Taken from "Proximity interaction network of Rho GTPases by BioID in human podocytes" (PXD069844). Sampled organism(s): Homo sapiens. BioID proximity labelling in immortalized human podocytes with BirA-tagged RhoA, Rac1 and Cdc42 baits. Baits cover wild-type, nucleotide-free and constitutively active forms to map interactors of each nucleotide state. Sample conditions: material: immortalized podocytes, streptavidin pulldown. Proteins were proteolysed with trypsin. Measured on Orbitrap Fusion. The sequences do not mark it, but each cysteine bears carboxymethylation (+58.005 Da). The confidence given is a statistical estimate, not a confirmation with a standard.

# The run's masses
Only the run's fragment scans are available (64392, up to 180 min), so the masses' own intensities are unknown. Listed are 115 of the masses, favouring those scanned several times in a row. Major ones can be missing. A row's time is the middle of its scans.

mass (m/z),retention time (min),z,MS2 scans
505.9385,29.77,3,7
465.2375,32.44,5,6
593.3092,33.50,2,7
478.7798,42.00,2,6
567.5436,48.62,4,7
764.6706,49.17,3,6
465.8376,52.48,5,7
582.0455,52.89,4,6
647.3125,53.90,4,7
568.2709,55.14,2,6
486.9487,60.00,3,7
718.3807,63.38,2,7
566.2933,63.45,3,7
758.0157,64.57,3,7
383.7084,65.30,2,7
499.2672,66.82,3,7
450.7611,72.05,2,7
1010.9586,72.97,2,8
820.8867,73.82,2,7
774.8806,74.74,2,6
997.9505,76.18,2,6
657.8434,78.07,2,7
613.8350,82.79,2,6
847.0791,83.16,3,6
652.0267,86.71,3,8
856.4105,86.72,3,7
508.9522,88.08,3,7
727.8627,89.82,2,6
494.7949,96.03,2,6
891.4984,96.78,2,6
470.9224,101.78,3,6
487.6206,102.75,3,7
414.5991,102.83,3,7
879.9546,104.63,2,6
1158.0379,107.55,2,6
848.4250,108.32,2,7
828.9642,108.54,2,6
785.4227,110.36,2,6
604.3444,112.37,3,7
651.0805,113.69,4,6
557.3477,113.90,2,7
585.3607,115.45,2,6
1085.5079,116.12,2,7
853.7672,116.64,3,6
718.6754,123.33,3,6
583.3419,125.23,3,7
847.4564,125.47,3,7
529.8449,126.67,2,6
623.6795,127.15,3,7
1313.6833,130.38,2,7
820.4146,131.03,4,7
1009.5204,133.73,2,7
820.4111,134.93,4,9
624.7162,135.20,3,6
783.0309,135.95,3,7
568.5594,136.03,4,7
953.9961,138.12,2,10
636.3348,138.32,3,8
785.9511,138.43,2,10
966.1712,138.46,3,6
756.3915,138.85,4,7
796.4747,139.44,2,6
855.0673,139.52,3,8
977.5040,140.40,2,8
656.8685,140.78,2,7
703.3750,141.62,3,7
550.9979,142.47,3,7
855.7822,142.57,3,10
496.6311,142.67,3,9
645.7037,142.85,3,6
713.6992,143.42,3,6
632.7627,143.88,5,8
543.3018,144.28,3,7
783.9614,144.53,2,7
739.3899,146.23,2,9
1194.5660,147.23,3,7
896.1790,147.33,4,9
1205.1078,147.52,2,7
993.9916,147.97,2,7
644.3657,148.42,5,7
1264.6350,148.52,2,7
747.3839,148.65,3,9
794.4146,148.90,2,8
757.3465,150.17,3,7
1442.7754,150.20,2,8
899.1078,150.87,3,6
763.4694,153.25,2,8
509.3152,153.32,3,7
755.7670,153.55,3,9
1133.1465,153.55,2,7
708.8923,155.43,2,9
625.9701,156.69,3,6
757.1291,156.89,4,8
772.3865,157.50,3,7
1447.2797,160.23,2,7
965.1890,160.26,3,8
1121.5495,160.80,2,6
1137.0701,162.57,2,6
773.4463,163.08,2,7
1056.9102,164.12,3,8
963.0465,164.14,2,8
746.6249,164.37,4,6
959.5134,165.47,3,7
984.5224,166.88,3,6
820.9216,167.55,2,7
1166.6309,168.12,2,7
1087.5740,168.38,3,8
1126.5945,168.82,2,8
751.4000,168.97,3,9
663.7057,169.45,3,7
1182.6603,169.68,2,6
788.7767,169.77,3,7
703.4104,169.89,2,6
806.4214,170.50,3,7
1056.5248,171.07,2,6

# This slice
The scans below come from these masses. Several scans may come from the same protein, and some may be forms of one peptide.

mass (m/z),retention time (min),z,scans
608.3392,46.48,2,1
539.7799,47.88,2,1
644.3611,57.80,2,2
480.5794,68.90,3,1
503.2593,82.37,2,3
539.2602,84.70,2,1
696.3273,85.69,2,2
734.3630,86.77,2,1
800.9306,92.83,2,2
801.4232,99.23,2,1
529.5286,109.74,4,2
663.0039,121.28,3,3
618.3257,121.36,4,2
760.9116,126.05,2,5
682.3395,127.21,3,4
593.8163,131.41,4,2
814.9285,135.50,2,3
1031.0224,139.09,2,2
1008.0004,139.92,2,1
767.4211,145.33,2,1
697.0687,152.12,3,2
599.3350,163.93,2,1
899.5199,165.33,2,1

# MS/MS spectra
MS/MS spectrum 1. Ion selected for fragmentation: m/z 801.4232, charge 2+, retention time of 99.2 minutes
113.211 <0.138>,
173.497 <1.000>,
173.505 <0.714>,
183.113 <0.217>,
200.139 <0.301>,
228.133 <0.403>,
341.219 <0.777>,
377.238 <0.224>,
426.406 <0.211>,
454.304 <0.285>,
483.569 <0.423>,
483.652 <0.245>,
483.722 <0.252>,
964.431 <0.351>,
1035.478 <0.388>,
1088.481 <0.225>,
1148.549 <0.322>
Hits:
1) NLLLLAN(deam)STEEQQK (prob. 0.60)
2) NLLLLANSTEEQQ(deam)K (prob. 0.15)
3) NLLLLANSTEEQ(deam)QK (prob. 0.10)
Source protein: Rho-associated protein kinase 2 (ROCK2, O75116)
Explained peaks under the best match: 964.431 y8, 1035.478 y9, 1148.549 y10, 228.133 b2, 341.219 b3, 454.304 b4, 200.139 a2

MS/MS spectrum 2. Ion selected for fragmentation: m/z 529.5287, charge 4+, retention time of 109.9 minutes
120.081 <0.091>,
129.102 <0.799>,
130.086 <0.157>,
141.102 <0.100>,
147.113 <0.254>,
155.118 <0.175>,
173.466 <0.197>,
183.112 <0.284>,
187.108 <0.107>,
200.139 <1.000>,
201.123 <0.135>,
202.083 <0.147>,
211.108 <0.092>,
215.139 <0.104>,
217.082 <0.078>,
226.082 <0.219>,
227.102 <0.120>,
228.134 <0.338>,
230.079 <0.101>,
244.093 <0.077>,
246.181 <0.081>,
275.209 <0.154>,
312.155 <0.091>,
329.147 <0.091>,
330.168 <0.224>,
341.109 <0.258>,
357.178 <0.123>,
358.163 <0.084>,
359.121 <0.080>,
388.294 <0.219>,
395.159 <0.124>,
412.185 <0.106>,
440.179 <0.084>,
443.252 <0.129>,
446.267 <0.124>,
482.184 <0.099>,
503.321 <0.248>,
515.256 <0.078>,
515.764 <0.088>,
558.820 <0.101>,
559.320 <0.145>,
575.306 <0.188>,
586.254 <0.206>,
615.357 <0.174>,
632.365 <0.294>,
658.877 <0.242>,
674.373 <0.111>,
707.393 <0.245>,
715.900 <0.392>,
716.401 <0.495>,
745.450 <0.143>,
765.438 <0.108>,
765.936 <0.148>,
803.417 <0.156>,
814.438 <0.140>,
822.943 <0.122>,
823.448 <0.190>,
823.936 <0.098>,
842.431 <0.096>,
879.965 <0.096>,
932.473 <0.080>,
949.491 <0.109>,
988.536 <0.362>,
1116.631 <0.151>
Hits:
1) NLENDVNSLKDQLEDLKK (prob. 0.99)
Source protein: Rho-associated protein kinase 2 (ROCK2, O75116)
Explained peaks: 147.113 y1, 275.209 y2, 388.294 y3, 503.321 y4, 632.365 y5, 745.450 y6, 988.536 y8, 1116.631 y9, 558.820 y9++, 615.357 y10++, 658.877 y11++, 715.900 y12++, 765.438 y13++, 822.943 y14++, 879.965 y15++, 228.134 b2, 357.178 b3, 586.254 b5, 129.102 y1-H2O, 130.086 y1-NH3, 707.393 y12-NH3++, 814.438 y14-NH3++, 211.108 b2-NH3, 200.139 a2, 202.083 internal NS, 226.082 internal EN-H2O, 230.079 internal ND, 244.093 internal EN, 329.147 internal NDV, 341.109 internal END-H2O, 358.163 internal LED, 359.121 internal END, 716.401 y12++ iso1, 765.936 y13++ iso1, 823.448 y14++ iso1
Likely also present: LSELLPEEVEAEVK/3 at m/z 528.95, with 201.123 b2, 246.181 y2, 330.168 b3, 443.252 b4, 446.267 y4, 575.306 y5, 674.373 y6, 803.417 y7

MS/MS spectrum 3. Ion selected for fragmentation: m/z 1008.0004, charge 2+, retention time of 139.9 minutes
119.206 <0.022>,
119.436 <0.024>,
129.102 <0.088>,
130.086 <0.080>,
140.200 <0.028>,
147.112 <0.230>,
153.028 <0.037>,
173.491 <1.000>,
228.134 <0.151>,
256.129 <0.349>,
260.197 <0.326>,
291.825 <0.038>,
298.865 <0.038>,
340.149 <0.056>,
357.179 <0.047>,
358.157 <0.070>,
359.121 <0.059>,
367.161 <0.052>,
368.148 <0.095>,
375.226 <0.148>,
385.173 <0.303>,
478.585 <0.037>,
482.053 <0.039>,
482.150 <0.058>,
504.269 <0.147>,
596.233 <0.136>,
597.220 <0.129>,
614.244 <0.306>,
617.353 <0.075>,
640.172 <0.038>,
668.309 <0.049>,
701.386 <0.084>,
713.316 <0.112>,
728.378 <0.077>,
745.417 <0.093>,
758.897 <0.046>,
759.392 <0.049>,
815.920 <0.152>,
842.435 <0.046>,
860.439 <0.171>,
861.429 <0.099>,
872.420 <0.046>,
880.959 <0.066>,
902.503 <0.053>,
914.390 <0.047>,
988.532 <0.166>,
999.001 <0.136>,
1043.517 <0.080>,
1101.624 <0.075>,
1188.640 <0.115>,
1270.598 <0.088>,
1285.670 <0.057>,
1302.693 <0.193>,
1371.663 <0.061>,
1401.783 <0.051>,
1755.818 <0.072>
Hits:
1) (fo)-NLENDVNSLKDQLEDLK (prob. 0.80)
Source protein: Rho-associated protein kinase 2 (ROCK2, O75116), if the peptide is right
Explained peaks: 147.112 y1, 260.197 y2, 375.226 y3, 504.269 y4, 617.353 y5, 745.417 y6, 860.439 y7, 988.532 y8, 1101.624 y9, 1188.640 y10, 1302.693 y11, 1401.783 y12, 701.386 y12++, 758.897 y13++, 815.920 y14++, 256.129 b2, 385.173 b3, 614.244 b5, 713.316 b6, 914.390 b8, 1270.598 b11, 1755.818 b15, 129.102 y1-H2O, 130.086 y1-NH3, 728.378 y6-NH3, 842.435 y7-H2O, 1285.670 y11-NH3, 367.161 b3-H2O, 368.148 b3-NH3, 596.233 b5-H2O, 597.220 b5-NH3, 228.134 a2, 357.179 a3, 999.001 precursor-H2O++, 359.121 internal END, 759.392 y13++ iso1

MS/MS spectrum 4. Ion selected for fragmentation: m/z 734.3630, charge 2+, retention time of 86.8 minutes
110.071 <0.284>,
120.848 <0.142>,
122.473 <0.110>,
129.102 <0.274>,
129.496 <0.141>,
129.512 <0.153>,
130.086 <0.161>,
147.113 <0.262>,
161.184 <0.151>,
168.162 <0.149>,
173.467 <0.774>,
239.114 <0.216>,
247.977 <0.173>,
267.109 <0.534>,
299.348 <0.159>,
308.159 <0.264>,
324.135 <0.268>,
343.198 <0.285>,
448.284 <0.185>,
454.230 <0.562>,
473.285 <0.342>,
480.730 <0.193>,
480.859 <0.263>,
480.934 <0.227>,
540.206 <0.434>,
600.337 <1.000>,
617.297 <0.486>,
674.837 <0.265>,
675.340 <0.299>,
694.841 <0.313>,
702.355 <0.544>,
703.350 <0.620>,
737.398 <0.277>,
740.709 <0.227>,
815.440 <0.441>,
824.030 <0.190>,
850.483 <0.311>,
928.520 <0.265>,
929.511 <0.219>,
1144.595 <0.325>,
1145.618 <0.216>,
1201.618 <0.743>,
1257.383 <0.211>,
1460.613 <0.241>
Hits:
1) (fo)-THGSEIINDLQGR (prob. 0.65)
2) T(fo)HGSEIINDLQGR (prob. 0.15)
Source protein: Rho-associated protein kinase 2 (ROCK2, O75116)
Explained peaks under the best match: 473.285 y4, 702.355 y6, 815.440 y7, 928.520 y8, 1144.595 y10, 1201.618 y11, 267.109 b2, 324.135 b3, 540.206 b5, 239.114 a2, 110.071 Imm-H

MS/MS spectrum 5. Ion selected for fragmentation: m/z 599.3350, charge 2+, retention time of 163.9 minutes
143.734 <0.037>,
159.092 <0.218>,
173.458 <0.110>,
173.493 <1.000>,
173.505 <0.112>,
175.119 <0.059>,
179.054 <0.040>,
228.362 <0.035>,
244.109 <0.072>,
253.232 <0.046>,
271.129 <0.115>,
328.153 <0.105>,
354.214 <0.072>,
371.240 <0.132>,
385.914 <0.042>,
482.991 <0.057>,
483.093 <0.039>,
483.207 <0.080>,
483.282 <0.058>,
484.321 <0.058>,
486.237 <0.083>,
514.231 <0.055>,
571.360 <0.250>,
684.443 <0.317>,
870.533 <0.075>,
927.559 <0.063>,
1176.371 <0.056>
Hits:
1) (fo)-LEGWLSLPVR (prob. 0.90)
Source protein: Rho-associated protein kinase 2 (ROCK2, O75116)
Explained peaks: 175.119 y1, 371.240 y3, 484.321 y4, 571.360 y5, 684.443 y6, 870.533 y7, 927.559 y8, 271.129 b2, 328.153 b3, 514.231 b4, 354.214 y3-NH3, 486.237 a4, 244.109 internal GW, 159.092 Imm-W

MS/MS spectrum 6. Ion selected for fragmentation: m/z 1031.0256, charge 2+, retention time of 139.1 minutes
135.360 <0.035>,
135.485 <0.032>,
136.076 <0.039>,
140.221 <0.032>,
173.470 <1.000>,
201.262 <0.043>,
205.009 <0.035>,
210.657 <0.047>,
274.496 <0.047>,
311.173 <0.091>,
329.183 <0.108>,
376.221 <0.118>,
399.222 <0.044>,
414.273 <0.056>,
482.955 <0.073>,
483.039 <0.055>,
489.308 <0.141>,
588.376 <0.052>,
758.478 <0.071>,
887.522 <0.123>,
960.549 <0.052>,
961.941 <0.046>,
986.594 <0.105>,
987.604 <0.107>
Hits:
1) LGGTIDDCELVEGLVLTQK (prob. 0.90)
Source protein: T-complex protein 1 subunit delta (CCT4, P50991)
Explained peaks: 376.221 y3, 489.308 y4, 588.376 y5, 758.478 y7, 887.522 y8, 986.594 y9, 329.183 b4, 311.173 b4-H2O, 987.604 y9 iso1

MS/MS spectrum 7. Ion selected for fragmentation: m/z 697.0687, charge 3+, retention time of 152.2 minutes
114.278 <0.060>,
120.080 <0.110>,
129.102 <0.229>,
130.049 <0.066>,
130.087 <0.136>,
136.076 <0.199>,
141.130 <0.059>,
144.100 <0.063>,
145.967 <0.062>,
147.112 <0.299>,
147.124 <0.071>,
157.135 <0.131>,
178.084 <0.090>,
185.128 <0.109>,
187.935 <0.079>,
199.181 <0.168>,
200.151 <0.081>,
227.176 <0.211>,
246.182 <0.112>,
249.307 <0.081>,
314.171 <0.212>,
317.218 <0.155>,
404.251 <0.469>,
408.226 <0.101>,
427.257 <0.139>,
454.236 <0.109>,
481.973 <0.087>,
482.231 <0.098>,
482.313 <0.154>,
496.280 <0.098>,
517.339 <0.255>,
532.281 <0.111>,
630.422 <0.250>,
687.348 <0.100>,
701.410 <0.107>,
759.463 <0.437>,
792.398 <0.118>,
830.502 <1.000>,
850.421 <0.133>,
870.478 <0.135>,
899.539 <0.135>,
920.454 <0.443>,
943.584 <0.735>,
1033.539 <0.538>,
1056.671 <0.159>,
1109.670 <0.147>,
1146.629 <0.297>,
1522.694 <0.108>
Hits:
1) YKGESVQGALILAELLSAVK (prob. 0.99)
Source protein: Transmembrane protein 87A (TMEM87A, Q8NBN3)
Explained peaks: 147.112 y1, 246.182 y2, 317.218 y3, 404.251 y4, 517.339 y5, 630.422 y6, 759.463 y7, 830.502 y8, 943.584 y9, 1056.671 y10, 792.398 b7, 920.454 b9, 1033.539 b10, 1146.629 b11, 129.102 y1-H2O, 130.087 y1-NH3, 157.135 internal AL-CO, 185.128 internal AL, 199.181 internal LI-CO, 227.176 internal LI, 314.171 internal LAE, 427.257 internal ILAE, 136.076 Imm-Y

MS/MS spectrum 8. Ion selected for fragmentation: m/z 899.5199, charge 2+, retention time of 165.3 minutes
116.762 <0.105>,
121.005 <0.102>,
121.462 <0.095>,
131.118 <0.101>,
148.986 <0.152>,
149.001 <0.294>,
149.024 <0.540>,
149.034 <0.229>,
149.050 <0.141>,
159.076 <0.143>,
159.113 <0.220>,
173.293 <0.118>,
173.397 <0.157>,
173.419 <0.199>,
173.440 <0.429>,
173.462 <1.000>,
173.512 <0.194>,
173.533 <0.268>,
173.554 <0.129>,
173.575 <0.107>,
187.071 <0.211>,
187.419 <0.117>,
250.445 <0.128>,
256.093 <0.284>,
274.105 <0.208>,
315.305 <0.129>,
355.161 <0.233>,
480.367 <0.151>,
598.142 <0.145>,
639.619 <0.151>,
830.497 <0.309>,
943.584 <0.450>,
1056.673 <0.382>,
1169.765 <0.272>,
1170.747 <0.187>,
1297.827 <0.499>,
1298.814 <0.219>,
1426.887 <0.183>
Relative to scan 7, this peptide measures about 291.16 Da lighter. Shared peaks include that scan's y8, y9 and y10.
Hits:
1) GESVQGALILAELLSAVK (prob. 0.90)
Source protein: Transmembrane protein 87A (TMEM87A, Q8NBN3)
Explained peaks: 830.497 y8, 943.584 y9, 1056.673 y10, 1169.765 y11, 1297.827 y13, 187.071 b2, 274.105 b3, 256.093 b3-H2O, 355.161 b4-H2O, 159.076 a2

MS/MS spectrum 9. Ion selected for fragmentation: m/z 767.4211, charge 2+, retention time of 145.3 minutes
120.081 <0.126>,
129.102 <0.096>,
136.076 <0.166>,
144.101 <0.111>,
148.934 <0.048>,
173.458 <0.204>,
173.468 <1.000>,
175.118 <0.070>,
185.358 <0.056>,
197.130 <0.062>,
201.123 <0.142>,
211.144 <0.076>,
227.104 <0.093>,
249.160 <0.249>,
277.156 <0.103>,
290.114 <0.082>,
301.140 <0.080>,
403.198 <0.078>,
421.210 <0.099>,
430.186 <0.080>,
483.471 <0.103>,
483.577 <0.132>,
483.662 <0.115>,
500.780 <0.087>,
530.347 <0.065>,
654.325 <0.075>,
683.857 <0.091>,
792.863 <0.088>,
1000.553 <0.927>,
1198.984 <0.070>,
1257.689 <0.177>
Hits:
1) LYGSLPLCVLLER (prob. 0.90)
Source protein: CAAX prenyl protease 2 (RCE1, Q9Y256)
Explained peaks: 175.118 y1, 1000.553 y8, 500.780 y8++, 1257.689 y11, 277.156 b2, 421.210 b4, 403.198 b4-H2O, 249.160 a2, 136.076 Imm-Y

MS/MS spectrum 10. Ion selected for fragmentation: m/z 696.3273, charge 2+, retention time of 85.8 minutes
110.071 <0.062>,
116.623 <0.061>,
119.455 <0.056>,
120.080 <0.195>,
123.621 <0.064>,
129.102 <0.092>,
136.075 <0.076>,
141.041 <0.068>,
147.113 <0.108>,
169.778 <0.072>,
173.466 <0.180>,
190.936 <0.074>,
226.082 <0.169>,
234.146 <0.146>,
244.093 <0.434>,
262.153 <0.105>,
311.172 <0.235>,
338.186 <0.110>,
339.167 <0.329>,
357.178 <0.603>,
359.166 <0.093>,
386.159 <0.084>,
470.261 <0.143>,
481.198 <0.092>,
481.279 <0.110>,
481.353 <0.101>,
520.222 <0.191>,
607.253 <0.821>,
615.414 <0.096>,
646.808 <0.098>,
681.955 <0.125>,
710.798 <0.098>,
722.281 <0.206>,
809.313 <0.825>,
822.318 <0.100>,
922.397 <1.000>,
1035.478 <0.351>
Hits:
1) ENLLLSDSPSCR (prob. 0.99)
Source protein: Rho-associated protein kinase 2 (ROCK2, O75116)
Explained peaks: 520.222 y4, 607.253 y5, 722.281 y6, 809.313 y7, 922.397 y8, 1035.478 y9, 244.093 b2, 357.178 b3, 470.261 b4, 226.082 b2-H2O, 339.167 b3-H2O

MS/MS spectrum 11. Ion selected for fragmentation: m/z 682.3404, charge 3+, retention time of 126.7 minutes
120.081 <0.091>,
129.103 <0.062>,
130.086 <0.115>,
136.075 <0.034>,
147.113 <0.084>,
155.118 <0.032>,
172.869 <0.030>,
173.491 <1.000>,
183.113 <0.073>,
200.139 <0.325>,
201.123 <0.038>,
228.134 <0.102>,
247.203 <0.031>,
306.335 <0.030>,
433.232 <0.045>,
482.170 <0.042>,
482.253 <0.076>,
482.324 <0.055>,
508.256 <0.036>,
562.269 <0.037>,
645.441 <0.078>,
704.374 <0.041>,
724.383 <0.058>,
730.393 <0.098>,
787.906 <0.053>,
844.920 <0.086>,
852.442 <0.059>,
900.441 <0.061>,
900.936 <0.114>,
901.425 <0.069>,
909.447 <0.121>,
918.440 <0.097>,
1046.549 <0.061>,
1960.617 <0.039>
Hits: none found

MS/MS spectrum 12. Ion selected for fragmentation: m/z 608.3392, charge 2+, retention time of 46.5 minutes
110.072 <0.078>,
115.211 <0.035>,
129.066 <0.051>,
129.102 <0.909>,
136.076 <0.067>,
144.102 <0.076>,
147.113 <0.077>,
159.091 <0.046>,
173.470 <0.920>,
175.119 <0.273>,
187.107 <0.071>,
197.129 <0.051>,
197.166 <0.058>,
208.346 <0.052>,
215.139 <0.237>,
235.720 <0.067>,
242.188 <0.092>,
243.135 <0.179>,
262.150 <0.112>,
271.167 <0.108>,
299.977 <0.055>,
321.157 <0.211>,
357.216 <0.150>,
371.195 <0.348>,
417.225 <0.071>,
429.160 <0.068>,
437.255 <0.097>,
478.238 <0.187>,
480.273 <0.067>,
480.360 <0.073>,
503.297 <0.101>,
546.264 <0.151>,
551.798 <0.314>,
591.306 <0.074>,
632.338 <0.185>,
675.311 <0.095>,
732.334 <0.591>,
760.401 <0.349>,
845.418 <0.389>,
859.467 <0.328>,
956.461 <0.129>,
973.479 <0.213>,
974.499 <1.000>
Hits:
1) LKDVQEQLSR (prob. 0.99)
Source protein: Rho-associated protein kinase 2 (ROCK2, O75116)
Explained peaks: 175.119 y1, 262.150 y2, 503.297 y4, 632.338 y5, 760.401 y6, 859.467 y7, 974.499 y8, 551.798 y9++, 242.188 b2, 357.216 b3
Likely also present: LEQLGEENQR/2 at m/z 608.30, with 243.135 b2, 371.195 b3, 417.225 y3, 546.264 y4, 675.311 y5, 732.334 y6, 845.418 y7, 973.479 y8

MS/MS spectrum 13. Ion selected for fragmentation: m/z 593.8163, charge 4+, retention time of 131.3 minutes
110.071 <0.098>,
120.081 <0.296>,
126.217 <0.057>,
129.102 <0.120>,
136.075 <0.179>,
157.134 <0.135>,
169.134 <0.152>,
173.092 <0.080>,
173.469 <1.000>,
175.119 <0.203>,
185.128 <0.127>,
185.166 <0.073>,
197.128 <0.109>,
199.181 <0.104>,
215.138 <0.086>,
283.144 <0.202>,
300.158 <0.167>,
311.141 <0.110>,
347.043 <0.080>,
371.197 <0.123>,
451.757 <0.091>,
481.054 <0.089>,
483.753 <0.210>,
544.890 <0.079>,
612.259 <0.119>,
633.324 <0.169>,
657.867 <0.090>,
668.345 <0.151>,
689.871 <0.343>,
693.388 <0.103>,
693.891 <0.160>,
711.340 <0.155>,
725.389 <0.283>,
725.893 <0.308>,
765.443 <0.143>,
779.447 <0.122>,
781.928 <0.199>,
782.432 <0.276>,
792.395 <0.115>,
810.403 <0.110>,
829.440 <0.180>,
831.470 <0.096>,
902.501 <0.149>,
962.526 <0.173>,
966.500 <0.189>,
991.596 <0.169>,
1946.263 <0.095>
Hits:
1) FYTAEVVLALDAIHSM(ox)GLIHR (prob. 0.99)
Source protein: Rho-associated protein kinase 2 (ROCK2, O75116)
Explained peaks: 175.119 y1, 829.440 y7, 966.500 y8, 483.753 y8++, 633.324 y11++, 689.871 y12++, 725.389 y13++, 781.928 y14++, 831.470 y15++, 311.141 b2, 612.259 b5, 711.340 b6, 810.403 b7, 765.443 y7-CH4SO, 902.501 y8-CH4SO, 451.757 y8-CH4SO++, 657.867 y12-CH4SO++, 693.388 y13-CH4SO++, 792.395 b7-H2O, 283.144 a2, 157.134 internal LA-CO, 173.092 internal TA, 185.128 internal LA, 300.158 internal AEV, 371.197 internal ALDA, 110.071 Imm-H, 120.081 Imm-F, 136.075 Imm-Y, 693.891 y13-CH4SO++ iso1, 725.893 y13++ iso1, 782.432 y14++ iso1

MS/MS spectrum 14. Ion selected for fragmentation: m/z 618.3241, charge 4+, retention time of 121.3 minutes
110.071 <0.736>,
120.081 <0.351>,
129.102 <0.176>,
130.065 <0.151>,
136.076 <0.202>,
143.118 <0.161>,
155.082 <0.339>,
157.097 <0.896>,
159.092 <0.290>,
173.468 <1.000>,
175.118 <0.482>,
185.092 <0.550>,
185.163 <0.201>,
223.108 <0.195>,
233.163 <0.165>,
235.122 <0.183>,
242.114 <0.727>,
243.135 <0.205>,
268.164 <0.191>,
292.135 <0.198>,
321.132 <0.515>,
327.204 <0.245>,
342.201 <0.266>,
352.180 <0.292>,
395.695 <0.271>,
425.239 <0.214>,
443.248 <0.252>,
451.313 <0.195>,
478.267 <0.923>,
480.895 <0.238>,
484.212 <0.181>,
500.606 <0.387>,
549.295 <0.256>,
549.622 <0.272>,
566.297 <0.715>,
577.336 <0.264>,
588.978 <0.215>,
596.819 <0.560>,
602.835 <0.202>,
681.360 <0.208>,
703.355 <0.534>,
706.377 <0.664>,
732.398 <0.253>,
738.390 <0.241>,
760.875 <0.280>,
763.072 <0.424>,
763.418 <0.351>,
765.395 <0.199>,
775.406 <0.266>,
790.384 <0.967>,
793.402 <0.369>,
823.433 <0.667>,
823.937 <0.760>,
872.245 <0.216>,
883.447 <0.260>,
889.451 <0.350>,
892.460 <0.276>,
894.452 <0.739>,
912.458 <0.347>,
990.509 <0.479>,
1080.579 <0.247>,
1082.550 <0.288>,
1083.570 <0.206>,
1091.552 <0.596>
Hits:
1) SPGLFSVHPSTGVITTVSHYLDR (prob. 0.90)
Source protein: Desmocollin-3 (DSC3, Q14574), a common contaminant
Explained peaks: 175.118 y1, 566.297 y4, 703.355 y5, 352.180 y5++, 235.122 y5+++, 790.384 y6, 395.695 y6++, 889.451 y7, 990.509 y8, 1091.552 y9, 823.433 y15++, 549.295 y15+++, 185.092 b2, 242.114 b3, 883.447 y16-NH3++, 681.360 b14-H2O++, 157.097 a2, 155.082 internal PG, 268.164 internal PGL, 110.071 Imm-H, 120.081 Imm-F, 136.076 Imm-Y, 823.937 y15++ iso1

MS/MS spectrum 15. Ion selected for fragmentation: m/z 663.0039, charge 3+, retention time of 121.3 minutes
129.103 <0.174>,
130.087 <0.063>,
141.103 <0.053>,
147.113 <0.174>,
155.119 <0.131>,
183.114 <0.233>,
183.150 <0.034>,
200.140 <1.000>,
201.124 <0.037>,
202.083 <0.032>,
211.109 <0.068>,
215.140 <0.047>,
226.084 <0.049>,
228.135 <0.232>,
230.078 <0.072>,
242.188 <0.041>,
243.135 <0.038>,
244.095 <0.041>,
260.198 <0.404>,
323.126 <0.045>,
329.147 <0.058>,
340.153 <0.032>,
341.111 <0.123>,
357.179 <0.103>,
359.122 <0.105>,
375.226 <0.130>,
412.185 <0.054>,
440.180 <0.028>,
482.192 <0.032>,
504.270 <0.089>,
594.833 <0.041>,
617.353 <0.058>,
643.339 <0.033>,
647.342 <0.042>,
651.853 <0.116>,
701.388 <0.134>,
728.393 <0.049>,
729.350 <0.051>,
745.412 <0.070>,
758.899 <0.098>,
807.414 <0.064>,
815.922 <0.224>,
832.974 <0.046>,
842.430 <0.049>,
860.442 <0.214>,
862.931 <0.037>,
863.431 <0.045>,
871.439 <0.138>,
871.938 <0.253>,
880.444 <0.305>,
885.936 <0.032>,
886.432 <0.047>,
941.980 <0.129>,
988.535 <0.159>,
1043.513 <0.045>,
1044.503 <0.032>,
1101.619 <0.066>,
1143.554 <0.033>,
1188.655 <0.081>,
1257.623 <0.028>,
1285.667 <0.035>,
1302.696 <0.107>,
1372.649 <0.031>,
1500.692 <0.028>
Relative to scan 2, the neutral mass is about 128.10 Da lighter. Shared peaks include that scan's b2, b3 and y1. Moved by the same mass: that scan's y3 to 260.198 (y2 here), y4 to 375.226 (y3 here), y5 to 504.270 (y4 here), y6 to 617.353 (y5 here), y8 to 860.442 (y7 here).
Hits:
1) NLENDVNSLKDQLEDLK (prob. 0.99)
Source protein: Rho-associated protein kinase 2 (ROCK2, O75116)
Explained peaks: 147.113 y1, 260.198 y2, 375.226 y3, 504.270 y4, 617.353 y5, 745.412 y6, 860.442 y7, 988.535 y8, 1101.619 y9, 1188.655 y10, 594.833 y10++, 1302.696 y11, 651.853 y11++, 701.388 y12++, 758.899 y13++, 815.922 y14++, 880.444 y15++, 228.135 b2, 357.179 b3, 129.103 y1-H2O, 130.087 y1-NH3, 242.188 y2-H2O, 728.393 y6-NH3, 842.430 y7-H2O, 1285.667 y11-NH3, 643.339 y11-NH3++, 807.414 y14-NH3++, 871.439 y15-H2O++, 871.938 y15-NH3++, 211.109 b2-NH3, 340.153 b3-NH3, 200.140 a2, 183.114 internal SL-H2O, 201.124 internal SL, 202.083 internal NS, 215.140 internal LE-CO, 226.084 internal EN-H2O, 230.078 internal ND, 243.135 internal LE, 244.095 internal EN, 329.147 internal NDV, 341.111 internal END-H2O, 359.122 internal END

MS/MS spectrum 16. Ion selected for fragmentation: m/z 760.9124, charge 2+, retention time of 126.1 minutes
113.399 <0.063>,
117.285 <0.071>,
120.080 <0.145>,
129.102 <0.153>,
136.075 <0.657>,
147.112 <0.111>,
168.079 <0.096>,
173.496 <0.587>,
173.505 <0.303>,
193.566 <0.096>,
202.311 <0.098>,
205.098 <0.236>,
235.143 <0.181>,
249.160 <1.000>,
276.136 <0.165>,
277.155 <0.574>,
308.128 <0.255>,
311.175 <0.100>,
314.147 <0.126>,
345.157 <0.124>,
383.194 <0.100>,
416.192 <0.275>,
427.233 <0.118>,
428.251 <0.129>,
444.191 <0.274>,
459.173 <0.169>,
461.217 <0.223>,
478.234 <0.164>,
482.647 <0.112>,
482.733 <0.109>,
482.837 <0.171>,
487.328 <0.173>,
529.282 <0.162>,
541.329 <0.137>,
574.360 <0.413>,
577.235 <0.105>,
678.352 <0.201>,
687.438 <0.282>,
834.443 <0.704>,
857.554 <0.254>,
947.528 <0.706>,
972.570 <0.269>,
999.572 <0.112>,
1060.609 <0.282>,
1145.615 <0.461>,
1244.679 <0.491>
Hits:
1) FGANAILGVSLAVCK (prob. 0.99)
Source protein: Alpha-enolase (ENO1, P06733) (or a close relative)
Explained peaks: 147.112 y1, 308.128 y2, 478.234 y4, 678.352 y6, 834.443 y8, 947.528 y9, 1060.609 y10, 205.098 b2, 276.136 b3, 461.217 b5, 129.102 y1-H2O, 444.191 b5-NH3, 314.147 internal GANA, 120.080 Imm-F

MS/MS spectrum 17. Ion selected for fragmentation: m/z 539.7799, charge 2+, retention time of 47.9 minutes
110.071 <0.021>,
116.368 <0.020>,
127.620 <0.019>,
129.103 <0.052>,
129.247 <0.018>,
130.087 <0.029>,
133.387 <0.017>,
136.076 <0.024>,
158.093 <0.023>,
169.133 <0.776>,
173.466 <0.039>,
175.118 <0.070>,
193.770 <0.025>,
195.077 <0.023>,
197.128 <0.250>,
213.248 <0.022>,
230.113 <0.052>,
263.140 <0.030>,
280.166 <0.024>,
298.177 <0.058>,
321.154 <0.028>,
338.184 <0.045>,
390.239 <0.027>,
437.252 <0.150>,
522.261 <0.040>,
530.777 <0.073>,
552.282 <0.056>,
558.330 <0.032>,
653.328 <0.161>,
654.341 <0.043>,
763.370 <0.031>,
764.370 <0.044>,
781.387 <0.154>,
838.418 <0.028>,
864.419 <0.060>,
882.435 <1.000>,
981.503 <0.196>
Hits:
1) PVTQTDVYR (prob. 0.99)
Source protein: Rho-associated protein kinase 2 (ROCK2, O75116)
Explained peaks: 175.118 y1, 338.184 y2, 437.252 y3, 552.282 y4, 653.328 y5, 781.387 y6, 882.435 y7, 981.503 y8, 197.128 b2, 298.177 b3, 158.093 y1-NH3, 321.154 y2-NH3, 763.370 y6-H2O, 864.419 y7-H2O, 280.166 b3-H2O, 169.133 a2, 530.777 precursor-H2O++, 230.113 internal TQ, 263.140 internal VY, 136.076 Imm-Y

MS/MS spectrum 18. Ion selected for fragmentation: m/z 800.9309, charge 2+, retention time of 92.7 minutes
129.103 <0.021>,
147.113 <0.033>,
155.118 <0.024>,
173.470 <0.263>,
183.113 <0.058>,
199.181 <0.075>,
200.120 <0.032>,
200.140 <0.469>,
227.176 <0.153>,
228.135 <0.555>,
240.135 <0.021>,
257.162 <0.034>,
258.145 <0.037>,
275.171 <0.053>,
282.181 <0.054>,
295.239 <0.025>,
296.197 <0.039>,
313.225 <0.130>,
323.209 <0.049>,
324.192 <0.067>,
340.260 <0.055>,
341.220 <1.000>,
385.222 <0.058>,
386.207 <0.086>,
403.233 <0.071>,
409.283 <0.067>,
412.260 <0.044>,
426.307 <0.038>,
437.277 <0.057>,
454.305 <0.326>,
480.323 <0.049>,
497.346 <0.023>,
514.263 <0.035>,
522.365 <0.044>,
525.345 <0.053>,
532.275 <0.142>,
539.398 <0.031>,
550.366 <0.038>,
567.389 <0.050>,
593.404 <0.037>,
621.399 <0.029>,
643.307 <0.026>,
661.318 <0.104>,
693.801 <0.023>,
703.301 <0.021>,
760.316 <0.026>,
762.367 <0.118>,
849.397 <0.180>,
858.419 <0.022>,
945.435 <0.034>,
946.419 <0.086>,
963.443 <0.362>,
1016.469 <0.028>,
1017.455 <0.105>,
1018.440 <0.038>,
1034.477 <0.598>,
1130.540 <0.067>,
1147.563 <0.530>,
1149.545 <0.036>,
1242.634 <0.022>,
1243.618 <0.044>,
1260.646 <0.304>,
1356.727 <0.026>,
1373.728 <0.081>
Hits:
1) NLLLLANSTEEQQK (prob. 0.99)
Source protein: Rho-associated protein kinase 2 (ROCK2, O75116)
Explained peaks: 147.113 y1, 275.171 y2, 403.233 y3, 532.275 y4, 661.318 y5, 762.367 y6, 849.397 y7, 963.443 y8, 1034.477 y9, 1147.563 y10, 1260.646 y11, 1373.728 y12, 228.135 b2, 341.220 b3, 454.305 b4, 567.389 b5, 129.103 y1-H2O, 257.162 y2-H2O, 258.145 y2-NH3, 385.222 y3-H2O, 386.207 y3-NH3, 514.263 y4-H2O, 643.307 y5-H2O, 945.435 y8-H2O, 946.419 y8-NH3, 1016.469 y9-H2O, 1017.455 y9-NH3, 1130.540 y10-NH3, 1242.634 y11-H2O, 1243.618 y11-NH3, 323.209 b3-H2O, 324.192 b3-NH3, 437.277 b4-NH3, 550.366 b5-NH3, 621.399 b6-NH3, 200.140 a2, 313.225 a3, 426.307 a4, 539.398 a5, 199.181 internal LL-CO, 227.176 internal LL, 340.260 internal LLL, 412.260 internal LLAN

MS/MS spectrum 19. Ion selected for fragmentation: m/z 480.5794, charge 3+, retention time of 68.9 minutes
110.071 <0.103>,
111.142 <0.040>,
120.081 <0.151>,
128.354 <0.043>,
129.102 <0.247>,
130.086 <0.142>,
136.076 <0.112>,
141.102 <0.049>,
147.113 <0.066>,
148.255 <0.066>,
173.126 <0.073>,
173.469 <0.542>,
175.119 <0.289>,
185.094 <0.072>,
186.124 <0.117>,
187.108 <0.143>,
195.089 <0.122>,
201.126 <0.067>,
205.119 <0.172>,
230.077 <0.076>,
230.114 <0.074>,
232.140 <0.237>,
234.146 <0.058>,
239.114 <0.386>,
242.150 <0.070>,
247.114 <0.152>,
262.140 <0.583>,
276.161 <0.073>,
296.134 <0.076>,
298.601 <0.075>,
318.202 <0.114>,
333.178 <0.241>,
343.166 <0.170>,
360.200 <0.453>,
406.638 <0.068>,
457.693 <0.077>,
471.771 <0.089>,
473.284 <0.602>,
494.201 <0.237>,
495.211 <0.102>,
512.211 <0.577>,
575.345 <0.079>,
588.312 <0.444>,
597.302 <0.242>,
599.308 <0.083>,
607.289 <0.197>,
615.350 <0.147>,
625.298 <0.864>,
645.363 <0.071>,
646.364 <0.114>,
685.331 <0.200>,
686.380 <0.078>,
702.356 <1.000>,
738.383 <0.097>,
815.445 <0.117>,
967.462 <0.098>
Hits:
1) THGSEIINDLQGR (prob. 0.99)
Source protein: Rho-associated protein kinase 2 (ROCK2, O75116)
Explained peaks: 175.119 y1, 232.140 y2, 360.200 y3, 473.284 y4, 588.312 y5, 702.356 y6, 815.445 y7, 239.114 b2, 296.134 b3, 512.211 b5, 625.298 b6, 738.383 b7, 967.462 b9, 343.166 y3-NH3, 685.331 y6-NH3, 494.201 b5-H2O, 607.289 b6-H2O, 597.302 a6, 195.089 internal HG, 230.077 internal ND, 242.150 internal LQ, 110.071 Imm-H

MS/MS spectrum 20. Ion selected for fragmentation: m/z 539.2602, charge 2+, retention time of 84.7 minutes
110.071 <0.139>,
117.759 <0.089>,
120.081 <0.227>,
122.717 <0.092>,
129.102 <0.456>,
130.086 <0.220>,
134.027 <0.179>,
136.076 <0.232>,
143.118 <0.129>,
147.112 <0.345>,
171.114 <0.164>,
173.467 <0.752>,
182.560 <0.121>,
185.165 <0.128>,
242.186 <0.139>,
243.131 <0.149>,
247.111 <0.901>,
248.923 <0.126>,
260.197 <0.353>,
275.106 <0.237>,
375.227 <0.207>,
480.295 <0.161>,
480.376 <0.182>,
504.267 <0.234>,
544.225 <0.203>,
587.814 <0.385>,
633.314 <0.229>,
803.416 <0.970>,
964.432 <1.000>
Hits:
1) ICGLEEDLK (prob. 0.99)
Source protein: Rho-associated protein kinase 2 (ROCK2, O75116)
Explained peaks: 147.112 y1, 260.197 y2, 375.227 y3, 504.267 y4, 633.314 y5, 803.416 y7, 964.432 y8, 275.106 b2, 129.102 y1-H2O, 130.086 y1-NH3, 242.186 y2-H2O, 247.111 a2, 143.118 internal GL-CO, 171.114 internal GL

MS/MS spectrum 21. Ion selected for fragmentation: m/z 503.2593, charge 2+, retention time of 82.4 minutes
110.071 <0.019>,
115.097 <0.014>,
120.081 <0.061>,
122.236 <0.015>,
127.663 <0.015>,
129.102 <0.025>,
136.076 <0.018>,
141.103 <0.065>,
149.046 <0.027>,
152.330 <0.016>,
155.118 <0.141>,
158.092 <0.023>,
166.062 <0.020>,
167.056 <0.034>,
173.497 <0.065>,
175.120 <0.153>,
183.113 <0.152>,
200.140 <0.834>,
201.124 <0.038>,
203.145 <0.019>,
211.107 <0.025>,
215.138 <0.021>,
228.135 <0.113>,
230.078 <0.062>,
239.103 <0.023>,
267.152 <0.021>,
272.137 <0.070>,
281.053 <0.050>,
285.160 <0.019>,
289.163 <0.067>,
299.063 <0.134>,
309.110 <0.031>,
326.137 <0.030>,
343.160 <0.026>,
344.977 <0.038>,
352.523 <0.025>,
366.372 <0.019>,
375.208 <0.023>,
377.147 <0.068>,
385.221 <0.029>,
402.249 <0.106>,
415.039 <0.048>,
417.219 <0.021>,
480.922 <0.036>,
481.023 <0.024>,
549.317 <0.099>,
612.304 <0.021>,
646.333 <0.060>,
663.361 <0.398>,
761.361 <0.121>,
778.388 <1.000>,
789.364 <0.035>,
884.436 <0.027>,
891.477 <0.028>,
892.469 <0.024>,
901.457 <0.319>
Hits:
1) NIDNFLNR (prob. 0.99)
Source protein: Rho-associated protein kinase 2 (ROCK2, O75116)
Explained peaks: 175.120 y1, 289.163 y2, 402.249 y3, 549.317 y4, 663.361 y5, 778.388 y6, 891.477 y7, 228.135 b2, 343.160 b3, 158.092 y1-NH3, 272.137 y2-NH3, 385.221 y3-NH3, 646.333 y5-NH3, 761.361 y6-NH3, 211.107 b2-NH3, 326.137 b3-NH3, 200.140 a2, 230.078 internal DN, 377.147 internal DNF, 120.081 Imm-F

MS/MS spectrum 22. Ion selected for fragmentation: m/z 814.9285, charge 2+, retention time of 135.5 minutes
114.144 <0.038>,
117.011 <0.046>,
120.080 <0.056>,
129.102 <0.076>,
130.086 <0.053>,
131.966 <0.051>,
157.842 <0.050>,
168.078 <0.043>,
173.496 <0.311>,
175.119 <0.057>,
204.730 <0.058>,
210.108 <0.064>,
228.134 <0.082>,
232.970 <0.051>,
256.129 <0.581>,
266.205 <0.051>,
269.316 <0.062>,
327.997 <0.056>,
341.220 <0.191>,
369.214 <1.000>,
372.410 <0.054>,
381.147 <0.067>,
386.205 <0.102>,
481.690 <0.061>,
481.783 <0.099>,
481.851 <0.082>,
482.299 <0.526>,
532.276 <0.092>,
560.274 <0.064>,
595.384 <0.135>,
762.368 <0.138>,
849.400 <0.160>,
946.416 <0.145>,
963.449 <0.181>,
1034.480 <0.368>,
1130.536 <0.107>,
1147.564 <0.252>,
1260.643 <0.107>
Against scan 18, the neutral mass is about 28.00 Da heavier. The peaks in common include scan 18's y4, y6, y7, y8, y9, y10 and y11. Moved by the same mass: that scan's b2 to 256.129, b3 to 369.214, b4 to 482.299, b5 to 595.384.
Hits:
1) (fo)-NLLLLANSTEEQQK (prob. 0.90)
Source protein: Rho-associated protein kinase 2 (ROCK2, O75116)
Explained peaks: 532.276 y4, 762.368 y6, 849.400 y7, 963.449 y8, 1034.480 y9, 1147.564 y10, 1260.643 y11, 256.129 b2, 369.214 b3, 482.299 b4, 595.384 b5, 129.102 y1-H2O, 130.086 y1-NH3, 386.205 y3-NH3, 946.416 y8-NH3, 1130.536 y10-NH3, 228.134 a2, 341.220 a3

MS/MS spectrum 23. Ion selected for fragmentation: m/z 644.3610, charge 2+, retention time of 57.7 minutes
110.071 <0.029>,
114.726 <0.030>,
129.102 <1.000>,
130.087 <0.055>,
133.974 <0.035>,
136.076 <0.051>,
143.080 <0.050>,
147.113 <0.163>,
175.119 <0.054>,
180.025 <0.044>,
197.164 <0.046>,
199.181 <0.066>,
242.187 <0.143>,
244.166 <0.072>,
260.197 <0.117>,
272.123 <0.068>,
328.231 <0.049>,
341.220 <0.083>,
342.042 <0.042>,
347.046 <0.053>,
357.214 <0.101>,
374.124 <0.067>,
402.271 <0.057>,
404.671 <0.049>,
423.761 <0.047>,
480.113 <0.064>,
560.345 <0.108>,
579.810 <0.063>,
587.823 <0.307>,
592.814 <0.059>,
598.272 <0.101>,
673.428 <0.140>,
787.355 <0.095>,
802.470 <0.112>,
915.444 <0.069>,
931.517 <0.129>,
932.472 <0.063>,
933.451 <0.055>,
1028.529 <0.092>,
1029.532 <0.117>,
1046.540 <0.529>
Hits:
1) LKDEEISAAAIK (prob. 0.99)
Source protein: Rho-associated protein kinase 2 (ROCK2, O75116)
Explained peaks: 147.113 y1, 260.197 y2, 402.271 y4, 560.345 y6, 673.428 y7, 802.470 y8, 931.517 y9, 1046.540 y10, 587.823 y11++, 242.187 b2, 357.214 b3, 1028.529 b10, 129.102 y1-H2O, 130.087 y1-NH3, 598.272 b5-NH3, 143.080 internal AA, 374.124 internal DEE, 1029.532 b10 iso1

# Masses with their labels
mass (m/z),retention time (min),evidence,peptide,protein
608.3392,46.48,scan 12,LKDVQEQLSR,ROCK2
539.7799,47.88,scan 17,PVTQTDVYR,ROCK2
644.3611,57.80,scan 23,LKDEEISAAAIK,ROCK2
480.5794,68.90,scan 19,THGSEIINDLQGR,ROCK2
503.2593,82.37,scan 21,NIDNFLNR,ROCK2
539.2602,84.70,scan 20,ICGLEEDLK,ROCK2
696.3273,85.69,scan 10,ENLLLSDSPSCR,ROCK2
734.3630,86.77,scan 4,(fo)-THGSEIINDLQGR (site uncertain),ROCK2
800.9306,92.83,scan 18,NLLLLANSTEEQQK,ROCK2
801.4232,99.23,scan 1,NLLLLAN(deam)STEEQQK (site uncertain),ROCK2
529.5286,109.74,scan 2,NLENDVNSLKDQLEDLKK,ROCK2
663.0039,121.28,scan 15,NLENDVNSLKDQLEDLK,ROCK2
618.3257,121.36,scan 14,SPGLFSVHPSTGVITTVSHYLDR,"DSC3, a contaminant"
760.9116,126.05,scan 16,FGANAILGVSLAVCK,ENO1 (or a close relative)
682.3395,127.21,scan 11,unassigned,-
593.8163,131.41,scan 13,FYTAEVVLALDAIHSM(ox)GLIHR,ROCK2
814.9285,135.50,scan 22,(fo)-NLLLLANSTEEQQK,ROCK2
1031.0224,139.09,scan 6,LGGTIDDCELVEGLVLTQK,CCT4
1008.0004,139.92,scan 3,(fo)-NLENDVNSLKDQLEDLK (uncertain),"ROCK2, if the peptide is right"
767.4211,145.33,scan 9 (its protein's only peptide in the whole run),LYGSLPLCVLLER,RCE1 (rests on one peptide)
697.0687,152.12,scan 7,YKGESVQGALILAELLSAVK,TMEM87A
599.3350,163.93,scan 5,(fo)-LEGWLSLPVR,ROCK2
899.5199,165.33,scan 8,GESVQGALILAELLSAVK,TMEM87A

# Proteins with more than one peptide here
- Scans 1, 2, 4, 5, 10, 12, 13, 15, 17, 18, 19, 20, 21, 22 and 23: 12 peptides of Rho-associated protein kinase 2 (ROCK2, O75116). These scans cover residues 67-74, 193-213, 418-429, 528-545, 635-656, 996-1017, 1153-1162, 1210-1218 and 1326-1339 of its 1388 residues. Scan 3 may belong here too.
- Scans 7 and 8: 2 peptides of Transmembrane protein 87A (TMEM87A, Q8NBN3). These scans cover residues 285-304 of its 555 residues.